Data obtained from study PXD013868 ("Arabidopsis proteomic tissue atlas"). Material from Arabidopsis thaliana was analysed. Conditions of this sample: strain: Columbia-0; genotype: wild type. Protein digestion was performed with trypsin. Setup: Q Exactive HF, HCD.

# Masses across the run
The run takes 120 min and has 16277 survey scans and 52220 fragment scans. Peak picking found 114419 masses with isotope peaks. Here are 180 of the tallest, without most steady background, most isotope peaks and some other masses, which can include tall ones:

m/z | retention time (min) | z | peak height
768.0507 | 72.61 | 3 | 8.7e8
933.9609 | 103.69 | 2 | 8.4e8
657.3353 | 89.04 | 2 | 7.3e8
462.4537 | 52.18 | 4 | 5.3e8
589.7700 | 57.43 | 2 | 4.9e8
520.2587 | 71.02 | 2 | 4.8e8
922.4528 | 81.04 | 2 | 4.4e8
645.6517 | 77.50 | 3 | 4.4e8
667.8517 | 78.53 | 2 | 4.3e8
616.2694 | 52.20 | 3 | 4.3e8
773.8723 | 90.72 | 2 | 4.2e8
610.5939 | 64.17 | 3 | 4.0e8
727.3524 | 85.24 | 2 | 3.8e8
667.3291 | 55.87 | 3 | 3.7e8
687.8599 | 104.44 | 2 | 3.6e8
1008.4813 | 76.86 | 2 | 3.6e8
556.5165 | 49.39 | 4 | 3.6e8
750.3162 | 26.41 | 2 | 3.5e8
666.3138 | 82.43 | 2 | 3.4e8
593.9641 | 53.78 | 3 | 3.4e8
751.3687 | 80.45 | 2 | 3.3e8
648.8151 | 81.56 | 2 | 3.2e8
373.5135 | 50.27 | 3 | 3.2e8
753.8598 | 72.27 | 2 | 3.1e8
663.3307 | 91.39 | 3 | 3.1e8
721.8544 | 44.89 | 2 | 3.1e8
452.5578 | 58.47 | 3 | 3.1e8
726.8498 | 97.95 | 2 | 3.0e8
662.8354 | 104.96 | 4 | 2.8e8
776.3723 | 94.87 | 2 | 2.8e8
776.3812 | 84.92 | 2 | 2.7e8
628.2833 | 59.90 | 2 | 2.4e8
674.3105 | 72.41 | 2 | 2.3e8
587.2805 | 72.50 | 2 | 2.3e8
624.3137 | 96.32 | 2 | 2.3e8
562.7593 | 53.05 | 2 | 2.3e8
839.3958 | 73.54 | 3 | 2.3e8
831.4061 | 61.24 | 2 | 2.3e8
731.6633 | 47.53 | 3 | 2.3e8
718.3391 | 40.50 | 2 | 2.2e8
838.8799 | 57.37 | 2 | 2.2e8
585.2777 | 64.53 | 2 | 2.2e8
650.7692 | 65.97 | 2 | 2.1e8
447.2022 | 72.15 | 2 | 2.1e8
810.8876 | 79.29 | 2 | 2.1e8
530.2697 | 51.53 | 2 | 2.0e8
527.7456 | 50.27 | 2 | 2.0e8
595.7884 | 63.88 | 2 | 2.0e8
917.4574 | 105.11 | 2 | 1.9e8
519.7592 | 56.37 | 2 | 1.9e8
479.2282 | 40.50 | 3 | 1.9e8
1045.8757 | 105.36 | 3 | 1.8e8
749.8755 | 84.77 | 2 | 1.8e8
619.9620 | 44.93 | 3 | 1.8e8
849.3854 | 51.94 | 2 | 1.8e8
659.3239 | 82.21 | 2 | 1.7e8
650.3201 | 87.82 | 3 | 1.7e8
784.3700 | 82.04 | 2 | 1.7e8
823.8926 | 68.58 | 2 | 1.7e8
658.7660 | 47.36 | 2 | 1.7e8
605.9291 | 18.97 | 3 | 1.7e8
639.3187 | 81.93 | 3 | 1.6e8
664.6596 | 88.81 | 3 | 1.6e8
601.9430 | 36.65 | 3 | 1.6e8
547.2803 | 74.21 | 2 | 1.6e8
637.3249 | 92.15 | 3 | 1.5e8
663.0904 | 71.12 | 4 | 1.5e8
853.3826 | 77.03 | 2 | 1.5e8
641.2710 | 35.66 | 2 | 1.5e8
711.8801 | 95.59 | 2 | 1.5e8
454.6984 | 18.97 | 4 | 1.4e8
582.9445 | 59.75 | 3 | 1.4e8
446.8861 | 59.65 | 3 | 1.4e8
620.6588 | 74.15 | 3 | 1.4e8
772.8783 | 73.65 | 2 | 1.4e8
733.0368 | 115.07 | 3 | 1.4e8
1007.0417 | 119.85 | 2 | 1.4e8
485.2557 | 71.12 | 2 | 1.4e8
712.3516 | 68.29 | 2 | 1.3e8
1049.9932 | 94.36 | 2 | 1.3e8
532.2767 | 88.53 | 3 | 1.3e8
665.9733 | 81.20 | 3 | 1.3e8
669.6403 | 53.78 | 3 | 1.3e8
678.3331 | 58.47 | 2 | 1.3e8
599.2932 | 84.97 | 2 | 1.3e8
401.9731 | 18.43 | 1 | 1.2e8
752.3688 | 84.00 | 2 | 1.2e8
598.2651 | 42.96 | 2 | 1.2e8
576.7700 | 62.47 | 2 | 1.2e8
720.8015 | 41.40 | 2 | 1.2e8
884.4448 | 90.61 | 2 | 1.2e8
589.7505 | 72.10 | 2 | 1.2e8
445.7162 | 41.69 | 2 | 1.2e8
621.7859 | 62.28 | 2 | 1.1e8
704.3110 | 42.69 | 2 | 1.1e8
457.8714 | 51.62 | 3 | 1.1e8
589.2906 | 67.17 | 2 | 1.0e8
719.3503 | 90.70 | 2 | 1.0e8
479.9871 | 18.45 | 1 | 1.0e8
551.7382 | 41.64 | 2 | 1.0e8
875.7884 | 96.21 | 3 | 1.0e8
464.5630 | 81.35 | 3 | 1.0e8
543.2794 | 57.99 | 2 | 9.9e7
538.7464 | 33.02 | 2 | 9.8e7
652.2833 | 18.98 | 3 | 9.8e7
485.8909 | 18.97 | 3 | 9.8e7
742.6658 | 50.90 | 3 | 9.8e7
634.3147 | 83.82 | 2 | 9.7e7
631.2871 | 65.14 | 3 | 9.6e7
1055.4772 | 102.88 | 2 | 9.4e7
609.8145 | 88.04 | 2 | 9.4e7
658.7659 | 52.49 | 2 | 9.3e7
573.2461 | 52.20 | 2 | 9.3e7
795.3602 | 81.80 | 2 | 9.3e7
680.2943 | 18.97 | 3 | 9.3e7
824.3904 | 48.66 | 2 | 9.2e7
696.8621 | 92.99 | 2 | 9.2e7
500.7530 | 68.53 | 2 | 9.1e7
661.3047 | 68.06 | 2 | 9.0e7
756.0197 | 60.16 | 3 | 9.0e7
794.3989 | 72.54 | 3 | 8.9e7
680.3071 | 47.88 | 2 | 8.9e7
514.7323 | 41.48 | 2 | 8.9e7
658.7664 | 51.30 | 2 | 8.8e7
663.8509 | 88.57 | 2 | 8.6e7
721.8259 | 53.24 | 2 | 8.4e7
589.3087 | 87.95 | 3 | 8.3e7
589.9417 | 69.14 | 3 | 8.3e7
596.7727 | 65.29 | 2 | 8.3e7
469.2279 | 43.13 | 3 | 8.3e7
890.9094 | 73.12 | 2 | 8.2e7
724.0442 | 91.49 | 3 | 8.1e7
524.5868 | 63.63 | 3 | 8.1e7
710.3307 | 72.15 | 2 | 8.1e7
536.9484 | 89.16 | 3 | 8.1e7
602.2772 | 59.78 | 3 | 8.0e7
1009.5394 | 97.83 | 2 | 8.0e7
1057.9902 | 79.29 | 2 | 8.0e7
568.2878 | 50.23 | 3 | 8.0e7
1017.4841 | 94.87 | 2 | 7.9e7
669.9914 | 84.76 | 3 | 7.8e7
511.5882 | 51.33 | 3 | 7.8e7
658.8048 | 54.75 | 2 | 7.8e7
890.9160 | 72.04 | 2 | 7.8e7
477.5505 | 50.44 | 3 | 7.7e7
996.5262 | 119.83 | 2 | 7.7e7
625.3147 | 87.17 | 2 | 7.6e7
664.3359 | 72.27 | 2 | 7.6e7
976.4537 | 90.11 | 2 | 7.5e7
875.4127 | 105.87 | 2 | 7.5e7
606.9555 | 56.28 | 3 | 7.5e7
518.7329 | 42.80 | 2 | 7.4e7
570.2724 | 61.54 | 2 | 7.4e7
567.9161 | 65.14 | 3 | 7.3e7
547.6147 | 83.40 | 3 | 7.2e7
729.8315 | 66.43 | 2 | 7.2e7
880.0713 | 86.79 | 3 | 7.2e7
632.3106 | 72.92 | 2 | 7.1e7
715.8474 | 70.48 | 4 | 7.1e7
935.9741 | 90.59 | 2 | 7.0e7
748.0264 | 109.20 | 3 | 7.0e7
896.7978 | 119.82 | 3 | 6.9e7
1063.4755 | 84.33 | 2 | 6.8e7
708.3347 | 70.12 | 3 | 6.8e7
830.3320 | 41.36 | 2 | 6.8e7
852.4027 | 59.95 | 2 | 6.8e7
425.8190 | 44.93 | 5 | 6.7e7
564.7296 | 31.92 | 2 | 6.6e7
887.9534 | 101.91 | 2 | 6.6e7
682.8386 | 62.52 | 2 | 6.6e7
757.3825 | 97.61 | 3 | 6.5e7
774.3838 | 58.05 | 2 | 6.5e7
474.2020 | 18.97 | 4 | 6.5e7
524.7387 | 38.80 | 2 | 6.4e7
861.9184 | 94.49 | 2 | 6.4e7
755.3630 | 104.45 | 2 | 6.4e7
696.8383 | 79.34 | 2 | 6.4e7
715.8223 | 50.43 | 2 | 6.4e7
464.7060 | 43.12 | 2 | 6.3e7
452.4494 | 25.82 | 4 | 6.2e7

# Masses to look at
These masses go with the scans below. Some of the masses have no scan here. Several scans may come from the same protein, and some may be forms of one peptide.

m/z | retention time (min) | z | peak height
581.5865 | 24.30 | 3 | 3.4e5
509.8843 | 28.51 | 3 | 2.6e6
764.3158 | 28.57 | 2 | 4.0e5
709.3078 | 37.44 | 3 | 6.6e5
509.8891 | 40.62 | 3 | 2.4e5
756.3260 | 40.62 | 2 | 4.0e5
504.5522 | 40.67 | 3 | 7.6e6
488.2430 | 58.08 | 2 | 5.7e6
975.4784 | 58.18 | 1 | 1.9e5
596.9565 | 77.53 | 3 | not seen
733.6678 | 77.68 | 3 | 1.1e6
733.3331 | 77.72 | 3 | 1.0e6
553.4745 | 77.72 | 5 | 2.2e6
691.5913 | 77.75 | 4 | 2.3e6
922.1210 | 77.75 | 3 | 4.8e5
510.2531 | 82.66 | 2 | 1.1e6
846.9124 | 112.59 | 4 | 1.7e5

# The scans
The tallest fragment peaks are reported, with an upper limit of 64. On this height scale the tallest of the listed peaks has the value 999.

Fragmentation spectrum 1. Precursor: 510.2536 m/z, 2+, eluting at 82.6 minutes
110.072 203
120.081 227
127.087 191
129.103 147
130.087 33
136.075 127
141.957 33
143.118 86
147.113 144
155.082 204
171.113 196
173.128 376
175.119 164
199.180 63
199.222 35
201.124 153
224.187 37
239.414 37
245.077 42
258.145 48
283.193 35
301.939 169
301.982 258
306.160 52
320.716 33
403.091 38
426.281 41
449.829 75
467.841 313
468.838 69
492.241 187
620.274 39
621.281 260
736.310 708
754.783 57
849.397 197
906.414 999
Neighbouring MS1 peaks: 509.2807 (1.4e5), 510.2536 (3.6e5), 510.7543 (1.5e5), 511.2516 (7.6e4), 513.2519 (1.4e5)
Assignments:
m/z 175.119: y1
m/z 306.160: y2
m/z 492.241: y3
m/z 621.281: y4
m/z 736.310: y5
m/z 849.397: y6
m/z 906.414: y7
m/z 171.113: b2
m/z 143.118: a2
m/z 245.077: int DE
Candidate: IGIDEWMR
How sure: 0.99

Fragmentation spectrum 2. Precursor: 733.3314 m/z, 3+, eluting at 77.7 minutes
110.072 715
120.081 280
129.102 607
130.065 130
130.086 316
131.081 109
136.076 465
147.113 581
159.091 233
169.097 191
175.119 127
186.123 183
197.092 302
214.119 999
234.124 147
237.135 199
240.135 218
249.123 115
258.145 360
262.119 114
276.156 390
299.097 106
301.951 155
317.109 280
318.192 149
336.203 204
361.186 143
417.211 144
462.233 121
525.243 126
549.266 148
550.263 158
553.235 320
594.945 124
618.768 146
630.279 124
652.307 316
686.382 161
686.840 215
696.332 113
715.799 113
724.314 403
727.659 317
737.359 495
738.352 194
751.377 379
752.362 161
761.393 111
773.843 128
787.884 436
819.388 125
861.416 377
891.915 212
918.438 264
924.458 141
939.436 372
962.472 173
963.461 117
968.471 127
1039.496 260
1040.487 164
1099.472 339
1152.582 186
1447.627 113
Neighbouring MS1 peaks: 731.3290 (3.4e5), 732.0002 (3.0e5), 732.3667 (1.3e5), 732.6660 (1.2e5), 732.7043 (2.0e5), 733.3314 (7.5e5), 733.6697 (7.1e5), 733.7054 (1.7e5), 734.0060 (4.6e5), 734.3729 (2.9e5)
Assignments:
m/z 147.113: y1
m/z 276.156: y2
m/z 462.233: y3
m/z 549.266: y4
m/z 696.332: y5
m/z 939.436: y7
m/z 1099.472: y8
m/z 618.768: y9^2
m/z 1447.627: y11
m/z 724.314: y11^2
m/z 773.843: y12^2
m/z 891.915: y14^2
m/z 317.109: b3
m/z 553.235: b5
m/z 652.307: b6
m/z 751.377: b7
m/z 962.472: b9
m/z 550.263: b10^2
m/z 630.279: b11^2
m/z 129.102: y1-H2O
m/z 130.086: y1-NH3
m/z 258.145: y2-H2O
m/z 715.799: y11-NH3^2
m/z 299.097: b3-H2O
m/z 525.243: a5
m/z 727.659: prec-NH3^3
m/z 186.123: int NV-CO
m/z 214.119: int NV
m/z 237.135: int VH
m/z 336.203: int VHV
m/z 110.072: imm(H)
m/z 120.081: imm(F)
m/z 159.091: imm(W)
Candidate: DSNVHVVPNHC(cam)GWFSWEK
How sure: 0.99

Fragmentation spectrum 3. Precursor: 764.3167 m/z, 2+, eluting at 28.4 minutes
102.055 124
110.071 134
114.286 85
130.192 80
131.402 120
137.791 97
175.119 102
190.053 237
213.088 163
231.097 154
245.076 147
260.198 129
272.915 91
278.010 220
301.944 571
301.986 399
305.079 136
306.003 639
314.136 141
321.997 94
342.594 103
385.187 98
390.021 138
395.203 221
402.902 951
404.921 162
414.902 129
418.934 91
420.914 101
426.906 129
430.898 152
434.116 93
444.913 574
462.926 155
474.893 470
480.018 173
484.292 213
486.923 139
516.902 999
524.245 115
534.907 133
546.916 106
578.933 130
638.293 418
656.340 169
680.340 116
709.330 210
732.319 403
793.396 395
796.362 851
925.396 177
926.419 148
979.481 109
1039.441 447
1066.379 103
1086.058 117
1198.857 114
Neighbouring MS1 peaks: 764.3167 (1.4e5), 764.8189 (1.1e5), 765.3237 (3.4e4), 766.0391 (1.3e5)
Assignments:
m/z 260.198: y2
m/z 484.292: y4
m/z 656.340: y6
m/z 793.396: y7
m/z 979.481: y9
m/z 190.053: b1
m/z 305.079: b2
m/z 434.116: b3
m/z 732.319: prec-CH4SO^2
m/z 102.055: imm(E)
m/z 110.071: imm(H)
Candidate: (ac)-M(ox)DEDSVHGDSHLK
How sure: 0.90

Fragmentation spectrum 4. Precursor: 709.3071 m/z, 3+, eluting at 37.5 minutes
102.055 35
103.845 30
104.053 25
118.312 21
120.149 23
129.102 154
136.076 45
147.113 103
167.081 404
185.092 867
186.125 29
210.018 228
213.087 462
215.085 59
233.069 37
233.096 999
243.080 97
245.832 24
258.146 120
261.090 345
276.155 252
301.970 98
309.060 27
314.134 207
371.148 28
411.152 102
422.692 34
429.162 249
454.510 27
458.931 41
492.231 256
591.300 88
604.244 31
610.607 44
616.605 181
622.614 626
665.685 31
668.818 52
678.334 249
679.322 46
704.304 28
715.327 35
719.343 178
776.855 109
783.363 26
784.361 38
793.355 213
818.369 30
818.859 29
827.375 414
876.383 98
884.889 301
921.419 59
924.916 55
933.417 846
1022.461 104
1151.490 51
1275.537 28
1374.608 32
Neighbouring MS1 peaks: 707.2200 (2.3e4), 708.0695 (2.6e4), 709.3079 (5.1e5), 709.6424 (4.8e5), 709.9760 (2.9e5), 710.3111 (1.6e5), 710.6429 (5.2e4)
Assignments:
m/z 147.113: y1
m/z 276.155: y2
m/z 492.231: y4
m/z 591.300: y5
m/z 678.334: y6
m/z 793.355: y7
m/z 921.419: y8
m/z 1022.461: y9
m/z 668.818: y12^2
m/z 719.343: y13^2
m/z 776.855: y14^2
m/z 827.375: y15^2
m/z 884.889: y16^2
m/z 933.417: y17^2
m/z 622.614: y17^3
m/z 261.090: b2
m/z 129.102: y1-H2O
m/z 258.146: y2-H2O
m/z 818.369: y15-H2O^2
m/z 818.859: y15-NH3^2
m/z 876.383: y16-NH3^2
m/z 924.916: y17-NH3^2
m/z 243.080: b2-H2O
m/z 102.055: a1
m/z 233.096: a2
m/z 185.092: int PD-CO
m/z 186.125: int GK
m/z 213.087: int PD
m/z 314.134: int PDT
m/z 429.162: int PDTD
m/z 104.053: imm(M)
Candidate: EMPDTDTGKETQDSVSEEK
How sure: 0.99

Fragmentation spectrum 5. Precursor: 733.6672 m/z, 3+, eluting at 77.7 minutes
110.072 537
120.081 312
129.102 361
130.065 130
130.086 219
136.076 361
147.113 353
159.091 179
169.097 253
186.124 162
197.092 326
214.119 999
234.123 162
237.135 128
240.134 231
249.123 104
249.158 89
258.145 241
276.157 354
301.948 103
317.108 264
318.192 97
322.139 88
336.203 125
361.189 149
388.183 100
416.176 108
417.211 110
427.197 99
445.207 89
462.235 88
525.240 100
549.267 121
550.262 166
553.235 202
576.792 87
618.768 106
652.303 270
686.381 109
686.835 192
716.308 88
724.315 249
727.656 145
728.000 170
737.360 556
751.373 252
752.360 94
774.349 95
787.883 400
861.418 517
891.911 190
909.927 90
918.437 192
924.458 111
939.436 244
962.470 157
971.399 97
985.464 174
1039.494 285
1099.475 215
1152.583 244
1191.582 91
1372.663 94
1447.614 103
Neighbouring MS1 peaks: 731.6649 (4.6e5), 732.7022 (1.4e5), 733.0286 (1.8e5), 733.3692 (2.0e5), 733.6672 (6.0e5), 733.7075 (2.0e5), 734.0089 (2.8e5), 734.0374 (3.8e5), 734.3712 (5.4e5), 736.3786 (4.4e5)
Assignments:
m/z 147.113: y1
m/z 276.157: y2
m/z 462.235: y3
m/z 549.267: y4
m/z 939.436: y7
m/z 1099.475: y8
m/z 618.768: y9^2
m/z 1447.614: y11
m/z 724.315: y11^2
m/z 891.911: y14^2
m/z 317.108: b3
m/z 416.176: b4
m/z 553.235: b5
m/z 652.303: b6
m/z 751.373: b7
m/z 962.470: b9
m/z 550.262: b10^2
m/z 129.102: y1-H2O
m/z 130.086: y1-NH3
m/z 258.145: y2-H2O
m/z 445.207: y3-NH3
m/z 388.183: a4
m/z 525.240: a5
m/z 727.656: prec-NH3^3
m/z 336.203: int VHV
m/z 110.072: imm(H)
m/z 120.081: imm(F)
m/z 159.091: imm(W)
Candidate: DSNVHVVPNHC(cam)GWFSWEK isolated at M+1
How sure: 0.99

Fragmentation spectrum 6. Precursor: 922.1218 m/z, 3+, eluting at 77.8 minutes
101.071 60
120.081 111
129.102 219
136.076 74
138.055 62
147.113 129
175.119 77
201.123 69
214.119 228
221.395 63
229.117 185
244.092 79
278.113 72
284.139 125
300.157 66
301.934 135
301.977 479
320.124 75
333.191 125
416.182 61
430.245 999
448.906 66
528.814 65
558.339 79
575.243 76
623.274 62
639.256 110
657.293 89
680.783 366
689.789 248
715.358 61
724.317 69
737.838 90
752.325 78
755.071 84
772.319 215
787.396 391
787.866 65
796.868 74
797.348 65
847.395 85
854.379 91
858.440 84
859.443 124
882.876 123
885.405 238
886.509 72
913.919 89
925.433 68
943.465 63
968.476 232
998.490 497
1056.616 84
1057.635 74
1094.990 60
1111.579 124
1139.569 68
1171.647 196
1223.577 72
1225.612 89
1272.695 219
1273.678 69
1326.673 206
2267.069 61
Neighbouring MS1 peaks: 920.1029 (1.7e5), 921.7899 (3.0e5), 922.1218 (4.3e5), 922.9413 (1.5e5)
Assignments:
m/z 147.113: y1
m/z 333.191: y2
m/z 430.245: y3
m/z 558.339: y4
m/z 886.509: y7
m/z 1056.616: y9
m/z 528.814: y9^2
m/z 1171.647: y10
m/z 1272.695: y11
m/z 1139.569: y19^2
m/z 229.117: b2
m/z 300.157: b3
m/z 623.274: b6
m/z 752.325: b7
m/z 639.256: b11^2
m/z 689.789: b12^2
m/z 796.868: b14^2
m/z 854.379: b15^2
m/z 882.876: b16^2
m/z 129.102: y1-H2O
m/z 1223.577: y21-H2O^2
m/z 680.783: b12-H2O^2
m/z 1094.990: b20-NH3^2
m/z 201.123: a2
m/z 284.139: int PW
Candidate: LDADAHEVHC(cam)ETLTDGLNTLKPWK isolated at M+1
How sure: 0.99

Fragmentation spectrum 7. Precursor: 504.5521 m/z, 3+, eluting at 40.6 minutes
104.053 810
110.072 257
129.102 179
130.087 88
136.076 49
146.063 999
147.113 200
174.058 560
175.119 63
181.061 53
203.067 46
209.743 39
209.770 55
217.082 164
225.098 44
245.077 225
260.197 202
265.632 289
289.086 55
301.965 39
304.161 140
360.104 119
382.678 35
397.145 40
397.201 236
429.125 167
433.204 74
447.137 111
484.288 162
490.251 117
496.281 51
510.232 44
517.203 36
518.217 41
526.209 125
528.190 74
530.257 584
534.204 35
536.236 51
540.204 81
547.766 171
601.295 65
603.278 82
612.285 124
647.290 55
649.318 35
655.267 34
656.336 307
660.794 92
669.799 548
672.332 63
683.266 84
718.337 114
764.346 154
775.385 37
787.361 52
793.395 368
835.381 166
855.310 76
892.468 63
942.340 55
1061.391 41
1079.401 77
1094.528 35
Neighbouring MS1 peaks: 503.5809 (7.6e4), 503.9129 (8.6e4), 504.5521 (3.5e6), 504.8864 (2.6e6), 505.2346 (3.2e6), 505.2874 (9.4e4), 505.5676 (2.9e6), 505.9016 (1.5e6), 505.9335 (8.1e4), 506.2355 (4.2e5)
Compared with scan 3, the neutral mass is about 15.98 Da lighter. Shared peaks include scan 3's y2, y4, y6 and y7.
Assignments:
m/z 147.113: y1
m/z 260.197: y2
m/z 484.288: y4
m/z 656.336: y6
m/z 793.395: y7
m/z 397.201: y7^2
m/z 892.468: y8
m/z 490.251: y9^2
m/z 1094.528: y10
m/z 547.766: y10^2
m/z 612.285: y11^2
m/z 669.799: y12^2
m/z 174.058: b1
m/z 289.086: b2
m/z 683.266: b12^2
m/z 129.102: y1-H2O
m/z 130.087: y1-NH3
m/z 775.385: y7-H2O
m/z 603.278: y11-H2O^2
m/z 660.794: y12-H2O^2
m/z 146.063: a1
m/z 203.067: int DS
m/z 217.082: int DE-CO
m/z 225.098: int SH
m/z 245.077: int DE
m/z 360.104: int DED
m/z 397.145: int HGDS
m/z 447.137: int DEDS
m/z 104.053: imm(M)
m/z 110.072: imm(H)
Candidate: (ac)-MDEDSVHGDSHLK
How sure: 0.99

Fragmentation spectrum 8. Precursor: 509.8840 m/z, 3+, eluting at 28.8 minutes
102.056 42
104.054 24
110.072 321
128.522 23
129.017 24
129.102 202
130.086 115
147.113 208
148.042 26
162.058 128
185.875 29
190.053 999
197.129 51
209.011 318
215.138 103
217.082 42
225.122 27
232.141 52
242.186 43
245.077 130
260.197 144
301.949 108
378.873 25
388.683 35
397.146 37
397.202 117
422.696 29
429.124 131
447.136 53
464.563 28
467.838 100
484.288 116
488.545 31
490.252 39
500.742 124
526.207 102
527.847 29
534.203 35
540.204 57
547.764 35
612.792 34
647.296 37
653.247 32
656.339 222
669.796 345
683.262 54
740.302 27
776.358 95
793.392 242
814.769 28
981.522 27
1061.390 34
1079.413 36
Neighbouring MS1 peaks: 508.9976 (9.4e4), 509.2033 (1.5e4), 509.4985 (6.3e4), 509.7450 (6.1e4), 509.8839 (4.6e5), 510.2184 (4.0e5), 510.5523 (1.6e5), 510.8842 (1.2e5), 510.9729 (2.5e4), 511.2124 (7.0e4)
The same neutral mass as scan 3, in a different charge state and at about the same time. Recurring here: scan 3's b1, y2, y4, y6 and y7.
Assignments:
m/z 147.113: y1
m/z 260.197: y2
m/z 484.288: y4
m/z 656.339: y6
m/z 793.392: y7
m/z 397.202: y7^2
m/z 490.252: y9^2
m/z 547.764: y10^2
m/z 669.796: y12^2
m/z 190.053: b1
m/z 129.102: y1-H2O
m/z 130.086: y1-NH3
m/z 242.186: y2-H2O
m/z 162.058: a1
m/z 217.082: int DE-CO
m/z 245.077: int DE
m/z 397.146: int HGDS
m/z 447.136: int DEDS
m/z 102.056: imm(E)
m/z 104.054: imm(M)
m/z 110.072: imm(H)
Candidate: (ac)-M(ox)DEDSVHGDSHLK
How sure: 0.99

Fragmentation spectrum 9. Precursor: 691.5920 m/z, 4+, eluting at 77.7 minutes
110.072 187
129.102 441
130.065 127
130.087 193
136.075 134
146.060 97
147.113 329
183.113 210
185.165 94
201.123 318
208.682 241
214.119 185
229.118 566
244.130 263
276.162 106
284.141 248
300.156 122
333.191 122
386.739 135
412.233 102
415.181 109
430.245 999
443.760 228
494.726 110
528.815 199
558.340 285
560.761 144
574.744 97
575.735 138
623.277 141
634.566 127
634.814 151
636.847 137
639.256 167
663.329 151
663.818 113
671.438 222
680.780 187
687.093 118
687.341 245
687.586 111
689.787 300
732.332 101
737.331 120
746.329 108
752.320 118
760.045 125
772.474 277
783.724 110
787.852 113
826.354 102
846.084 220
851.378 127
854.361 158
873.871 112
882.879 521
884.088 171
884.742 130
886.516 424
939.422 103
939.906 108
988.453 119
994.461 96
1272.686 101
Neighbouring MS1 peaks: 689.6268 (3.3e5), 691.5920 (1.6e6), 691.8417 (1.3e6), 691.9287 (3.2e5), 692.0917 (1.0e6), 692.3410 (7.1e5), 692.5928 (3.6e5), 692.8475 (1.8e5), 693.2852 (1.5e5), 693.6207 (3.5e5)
Assignments:
m/z 147.113: y1
m/z 333.191: y2
m/z 430.245: y3
m/z 558.340: y4
m/z 772.474: y6
m/z 386.739: y6^2
m/z 886.516: y7
m/z 443.760: y7^2
m/z 528.815: y9^2
m/z 1272.686: y11
m/z 636.847: y11^2
m/z 760.045: y19^3
m/z 783.724: y20^3
m/z 634.566: y22^4
m/z 884.088: y23^3
m/z 229.118: b2
m/z 300.156: b3
m/z 415.181: b4
m/z 623.277: b6
m/z 752.320: b7
m/z 851.378: b8
m/z 988.453: b9
m/z 494.726: b9^2
m/z 574.744: b10^2
m/z 639.256: b11^2
m/z 689.787: b12^2
m/z 746.329: b13^2
m/z 854.361: b15^2
m/z 882.879: b16^2
m/z 939.422: b17^2
m/z 129.102: y1-H2O
m/z 130.087: y1-NH3
m/z 412.233: y3-H2O
m/z 680.780: b12-H2O^2
m/z 737.331: b13-H2O^2
m/z 787.852: b14-H2O^2
m/z 873.871: b16-H2O^2
m/z 201.123: a2
m/z 687.093: prec-H2O^4
m/z 687.341: prec-NH3^4
m/z 284.141: int PW
m/z 110.072: imm(H)
m/z 634.814: y22^4 13C
m/z 687.586: prec-NH3^4 13C
Candidate: LDADAHEVHC(cam)ETLTDGLNTLKPWK
How sure: 0.99

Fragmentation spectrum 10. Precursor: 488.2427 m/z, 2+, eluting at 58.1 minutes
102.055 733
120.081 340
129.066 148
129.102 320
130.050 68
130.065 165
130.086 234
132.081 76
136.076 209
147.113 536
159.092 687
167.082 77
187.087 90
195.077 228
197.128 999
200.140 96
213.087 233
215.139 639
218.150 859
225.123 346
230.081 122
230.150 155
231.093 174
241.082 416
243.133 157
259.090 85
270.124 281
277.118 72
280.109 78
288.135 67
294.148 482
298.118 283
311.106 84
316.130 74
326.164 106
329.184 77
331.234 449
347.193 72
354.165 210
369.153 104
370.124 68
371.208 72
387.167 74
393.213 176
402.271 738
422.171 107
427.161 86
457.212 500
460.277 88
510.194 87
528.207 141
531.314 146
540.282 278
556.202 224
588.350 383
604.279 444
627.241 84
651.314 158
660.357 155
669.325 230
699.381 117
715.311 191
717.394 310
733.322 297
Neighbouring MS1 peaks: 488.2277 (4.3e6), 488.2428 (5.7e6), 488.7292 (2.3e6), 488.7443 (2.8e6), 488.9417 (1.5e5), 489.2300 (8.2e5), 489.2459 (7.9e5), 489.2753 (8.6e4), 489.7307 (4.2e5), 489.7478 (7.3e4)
Assignments:
m/z 147.113: y1
m/z 218.150: y2
m/z 347.193: y3
m/z 460.277: y4
m/z 531.314: y5
m/z 660.357: y6
m/z 316.130: b2
m/z 129.102: y1-H2O
m/z 130.086: y1-NH3
m/z 200.140: y2-H2O
m/z 329.184: y3-H2O
m/z 298.118: b2-H2O
m/z 427.161: b3-H2O
m/z 102.055: a1
m/z 288.135: a2
m/z 369.153: int WEA-H2O
m/z 387.167: int WEA
m/z 159.092: imm(W)
Candidate: EWEALEAK
How sure: 0.98
Further peaks fit a co-eluting peptide: EEEWALAK/2 at m/z 488.24, with y3 331.234, y4 402.271, y5 588.350, y6 717.394

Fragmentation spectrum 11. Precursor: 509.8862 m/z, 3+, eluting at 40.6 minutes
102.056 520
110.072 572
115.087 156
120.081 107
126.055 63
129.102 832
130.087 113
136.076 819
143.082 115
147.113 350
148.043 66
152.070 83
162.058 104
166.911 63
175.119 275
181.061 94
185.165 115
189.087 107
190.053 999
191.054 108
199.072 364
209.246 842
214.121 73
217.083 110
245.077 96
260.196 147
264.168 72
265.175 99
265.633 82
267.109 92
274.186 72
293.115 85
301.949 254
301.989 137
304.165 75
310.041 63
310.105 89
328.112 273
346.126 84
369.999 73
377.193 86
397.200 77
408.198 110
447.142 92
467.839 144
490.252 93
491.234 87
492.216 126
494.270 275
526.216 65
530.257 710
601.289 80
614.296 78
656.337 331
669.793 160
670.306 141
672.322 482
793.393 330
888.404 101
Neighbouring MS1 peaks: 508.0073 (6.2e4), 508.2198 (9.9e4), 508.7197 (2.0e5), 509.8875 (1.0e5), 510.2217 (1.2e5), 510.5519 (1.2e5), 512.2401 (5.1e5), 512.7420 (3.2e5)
Same precursor as scan 8, but 12 min later. The peaks in common include scan 8's b1, y1, y2, y6, y7, y7^2, y9^2 and y12^2.
Assignments:
m/z 147.113: y1
m/z 260.196: y2
m/z 656.337: y6
m/z 793.393: y7
m/z 397.200: y7^2
m/z 490.252: y9^2
m/z 669.793: y12^2
m/z 190.053: b1
m/z 129.102: y1-H2O
m/z 130.087: y1-NH3
m/z 162.058: a1
m/z 102.056: imm(E)
m/z 110.072: imm(H)
m/z 191.054: b1 13C
Candidate: (ac)-M(ox)DEDSVHGDSHLK
How sure: 0.99

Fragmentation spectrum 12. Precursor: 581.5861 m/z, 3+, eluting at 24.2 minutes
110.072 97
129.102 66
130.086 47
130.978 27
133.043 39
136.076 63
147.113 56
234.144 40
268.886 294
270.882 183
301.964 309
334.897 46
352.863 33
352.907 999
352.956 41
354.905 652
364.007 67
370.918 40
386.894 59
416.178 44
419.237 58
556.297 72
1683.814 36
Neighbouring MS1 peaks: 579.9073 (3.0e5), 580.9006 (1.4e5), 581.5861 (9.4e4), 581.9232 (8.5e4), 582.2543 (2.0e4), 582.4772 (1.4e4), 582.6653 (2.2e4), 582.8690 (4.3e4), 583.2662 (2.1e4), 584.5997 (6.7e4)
Assignments:
m/z 147.113: y1
m/z 234.144: y2
m/z 419.237: b3
m/z 556.297: b4
m/z 416.178: b6^2
m/z 129.102: y1-H2O
m/z 130.086: y1-NH3
m/z 110.072: imm(H)
m/z 133.043: imm(C(cam))
m/z 136.076: imm(Y)
Candidate: RVYHC(cam)DEEEYQSK
How sure: 0.90

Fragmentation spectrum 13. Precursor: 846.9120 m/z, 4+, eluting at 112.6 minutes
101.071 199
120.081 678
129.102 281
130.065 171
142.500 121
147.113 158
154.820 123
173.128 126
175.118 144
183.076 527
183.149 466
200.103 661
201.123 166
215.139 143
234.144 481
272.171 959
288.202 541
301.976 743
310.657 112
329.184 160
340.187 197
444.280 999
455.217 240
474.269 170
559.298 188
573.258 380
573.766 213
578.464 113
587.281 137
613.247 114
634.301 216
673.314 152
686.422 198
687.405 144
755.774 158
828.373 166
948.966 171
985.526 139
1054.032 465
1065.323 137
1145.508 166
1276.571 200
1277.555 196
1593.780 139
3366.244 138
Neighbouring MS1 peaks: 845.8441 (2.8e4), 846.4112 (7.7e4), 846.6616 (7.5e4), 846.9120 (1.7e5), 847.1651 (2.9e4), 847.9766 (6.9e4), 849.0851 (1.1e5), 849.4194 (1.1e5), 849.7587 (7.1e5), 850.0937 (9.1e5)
Assignments:
m/z 147.113: y1
m/z 234.144: y2
m/z 444.280: y4
m/z 559.298: y5
m/z 687.405: y6
m/z 948.966: y16^2
m/z 1054.032: y18^2
m/z 200.103: b2
m/z 1145.508: b9
m/z 573.258: b9^2
m/z 1276.571: b10
m/z 129.102: y1-H2O
m/z 183.076: b2-NH3
m/z 173.128: int IS-CO
m/z 201.123: int IS
m/z 340.187: int PIE
m/z 673.314: int PIEDAF
m/z 101.071: imm(Q)
m/z 120.081: imm(F)
Candidate: AQC(cam)M(ox)LHFLQMPIEDAFLDQIDYKDPISK isolated at M+2
How sure: 0.90

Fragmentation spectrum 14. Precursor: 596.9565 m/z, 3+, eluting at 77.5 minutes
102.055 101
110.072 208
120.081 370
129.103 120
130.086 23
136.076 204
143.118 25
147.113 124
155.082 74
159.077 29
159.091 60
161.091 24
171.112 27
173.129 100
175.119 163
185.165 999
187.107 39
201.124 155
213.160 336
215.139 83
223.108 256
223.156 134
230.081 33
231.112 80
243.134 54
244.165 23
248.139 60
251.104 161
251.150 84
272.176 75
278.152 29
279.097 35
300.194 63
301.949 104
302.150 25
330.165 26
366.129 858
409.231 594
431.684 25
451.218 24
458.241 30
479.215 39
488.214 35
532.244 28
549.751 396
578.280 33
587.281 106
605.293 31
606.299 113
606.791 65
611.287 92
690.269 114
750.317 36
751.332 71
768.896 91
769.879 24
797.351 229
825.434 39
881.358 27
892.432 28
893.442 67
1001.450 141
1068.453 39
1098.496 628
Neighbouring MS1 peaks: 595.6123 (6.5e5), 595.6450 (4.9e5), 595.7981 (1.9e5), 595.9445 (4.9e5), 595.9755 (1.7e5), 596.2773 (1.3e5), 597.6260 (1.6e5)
Assignments:
m/z 175.119: y1
m/z 409.231: y3
m/z 611.287: y5
m/z 797.351: y7
m/z 1001.450: y9
m/z 1098.496: y10
m/z 549.751: y10^2
m/z 606.299: y11^2
m/z 213.160: b2
m/z 300.194: b3
m/z 578.280: b5
m/z 185.165: a2
m/z 155.082: int PG
m/z 187.107: int VS
m/z 223.108: int SY-CO
m/z 251.104: int SY
m/z 279.097: int YD
m/z 302.150: int PGF
m/z 366.129: int SYD
m/z 479.215: int SYDL
m/z 488.214: int PGFGE
m/z 102.055: imm(E)
m/z 110.072: imm(H)
m/z 120.081: imm(F)
m/z 136.076: imm(Y)
Candidate: LVSYDLPGFGESDPHR
How sure: 0.99

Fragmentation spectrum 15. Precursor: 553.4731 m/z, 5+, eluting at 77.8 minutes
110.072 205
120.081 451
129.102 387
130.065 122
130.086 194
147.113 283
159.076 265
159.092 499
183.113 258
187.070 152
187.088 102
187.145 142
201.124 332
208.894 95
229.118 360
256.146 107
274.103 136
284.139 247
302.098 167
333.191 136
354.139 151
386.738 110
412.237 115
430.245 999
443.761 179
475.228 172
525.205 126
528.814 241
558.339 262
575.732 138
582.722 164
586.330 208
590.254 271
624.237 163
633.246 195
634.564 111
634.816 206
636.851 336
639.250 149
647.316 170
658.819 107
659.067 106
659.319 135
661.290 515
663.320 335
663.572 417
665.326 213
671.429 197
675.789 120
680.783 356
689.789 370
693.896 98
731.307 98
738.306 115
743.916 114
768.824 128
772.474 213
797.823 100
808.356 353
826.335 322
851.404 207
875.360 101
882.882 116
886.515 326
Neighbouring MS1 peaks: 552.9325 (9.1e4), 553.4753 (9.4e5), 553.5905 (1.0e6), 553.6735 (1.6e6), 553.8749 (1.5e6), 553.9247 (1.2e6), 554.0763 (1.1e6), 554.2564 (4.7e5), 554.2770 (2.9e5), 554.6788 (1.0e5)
The same neutral mass as scan 9, at another charge and at about the same time. Shared peaks include scan 9's y3, y4, y6, y6^2, y7, y7^2, y9^2 and y11^2.
Assignments:
m/z 147.113: y1
m/z 333.191: y2
m/z 430.245: y3
m/z 558.339: y4
m/z 671.429: y5
m/z 772.474: y6
m/z 386.738: y6^2
m/z 886.515: y7
m/z 443.761: y7^2
m/z 528.814: y9^2
m/z 586.330: y10^2
m/z 636.851: y11^2
m/z 743.916: y13^2
m/z 229.118: b2
m/z 689.789: b12^2
m/z 882.882: b16^2
m/z 129.102: y1-H2O
m/z 130.086: y1-NH3
m/z 412.237: y3-H2O
m/z 680.783: b12-H2O^2
m/z 201.124: a2
m/z 159.076: int DA-CO
m/z 187.070: int DA
m/z 256.146: int PW-CO
m/z 274.103: int TDG
m/z 284.139: int PW
m/z 302.098: int DAD
m/z 110.072: imm(H)
m/z 159.092: imm(W)
Candidate: LDADAHEVHC(cam)ETLTDGLNTLKPWK
How sure: 0.99
Further peaks fit a co-eluting peptide: DHTPTLWFADNGER/3 at m/z 553.59, with b3 354.139, y4 475.228, y5 590.254, y6 661.290, b6 665.326, y7 808.356, b7 851.404

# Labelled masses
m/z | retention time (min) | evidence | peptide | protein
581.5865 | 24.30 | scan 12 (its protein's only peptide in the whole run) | RVYHC(cam)DEEEYQSK | PSAT (rests on one peptide)
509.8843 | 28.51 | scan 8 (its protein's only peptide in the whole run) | (ac)-M(ox)DEDSVHGDSHLK | Reticulon-like protein (A0A7G2EH36) (rests on one peptide)
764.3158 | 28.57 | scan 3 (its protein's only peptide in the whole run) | (ac)-M(ox)DEDSVHGDSHLK | Reticulon-like protein (A0A7G2EH36) (rests on one peptide)
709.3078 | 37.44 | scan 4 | EMPDTDTGKETQDSVSEEK | SWI3D
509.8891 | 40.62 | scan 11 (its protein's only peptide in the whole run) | (ac)-M(ox)DEDSVHGDSHLK | Reticulon-like protein (A0A7G2EH36) (rests on one peptide)
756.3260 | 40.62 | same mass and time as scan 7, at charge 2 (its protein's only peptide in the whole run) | (ac)-MDEDSVHGDSHLK | Reticulon-like protein (A0A7G2EH36) (rests on one peptide)
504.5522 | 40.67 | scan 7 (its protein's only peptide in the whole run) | (ac)-MDEDSVHGDSHLK | Reticulon-like protein (A0A7G2EH36) (rests on one peptide)
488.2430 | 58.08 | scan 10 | EWEALEAK | SWI3D
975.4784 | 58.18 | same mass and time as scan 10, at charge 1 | EWEALEAK | SWI3D
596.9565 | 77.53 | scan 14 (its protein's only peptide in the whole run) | LVSYDLPGFGESDPHR | hypothetical protein (A0A7G2F849) (rests on one peptide)
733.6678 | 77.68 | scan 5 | DSNVHVVPNHC(cam)GWFSWEK isolated at M+1 | SWI3D
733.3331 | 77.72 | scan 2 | DSNVHVVPNHC(cam)GWFSWEK | SWI3D
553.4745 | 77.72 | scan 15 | LDADAHEVHC(cam)ETLTDGLNTLKPWK | NDA2
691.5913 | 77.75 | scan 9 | LDADAHEVHC(cam)ETLTDGLNTLKPWK | NDA2
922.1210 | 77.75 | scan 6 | LDADAHEVHC(cam)ETLTDGLNTLKPWK isolated at M+1 | NDA2
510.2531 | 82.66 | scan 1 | IGIDEWMR | NDA2 (or a close relative)
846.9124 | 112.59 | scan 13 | AQC(cam)M(ox)LHFLQMPIEDAFLDQIDYKDPISK isolated at M+2 | SWI3D

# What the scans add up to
- Scans 1, 6, 9 and 15: 2 peptides of Internal alternative NAD(P)H-ubiquinone oxidoreductase A2, mitochondrial (NDA2, O80874). These scans cover residues 152-175 and 361-368 of its 508 residues. 1 of the peptides could also come from a close relative.
- Scans 2, 4, 5, 10 and 13: 4 peptides of SWI/SNF complex subunit SWI3D (SWI3D, Q8VY05). These scans cover residues 122-129, 141-158, 399-426 and 641-659 of its 985 residues.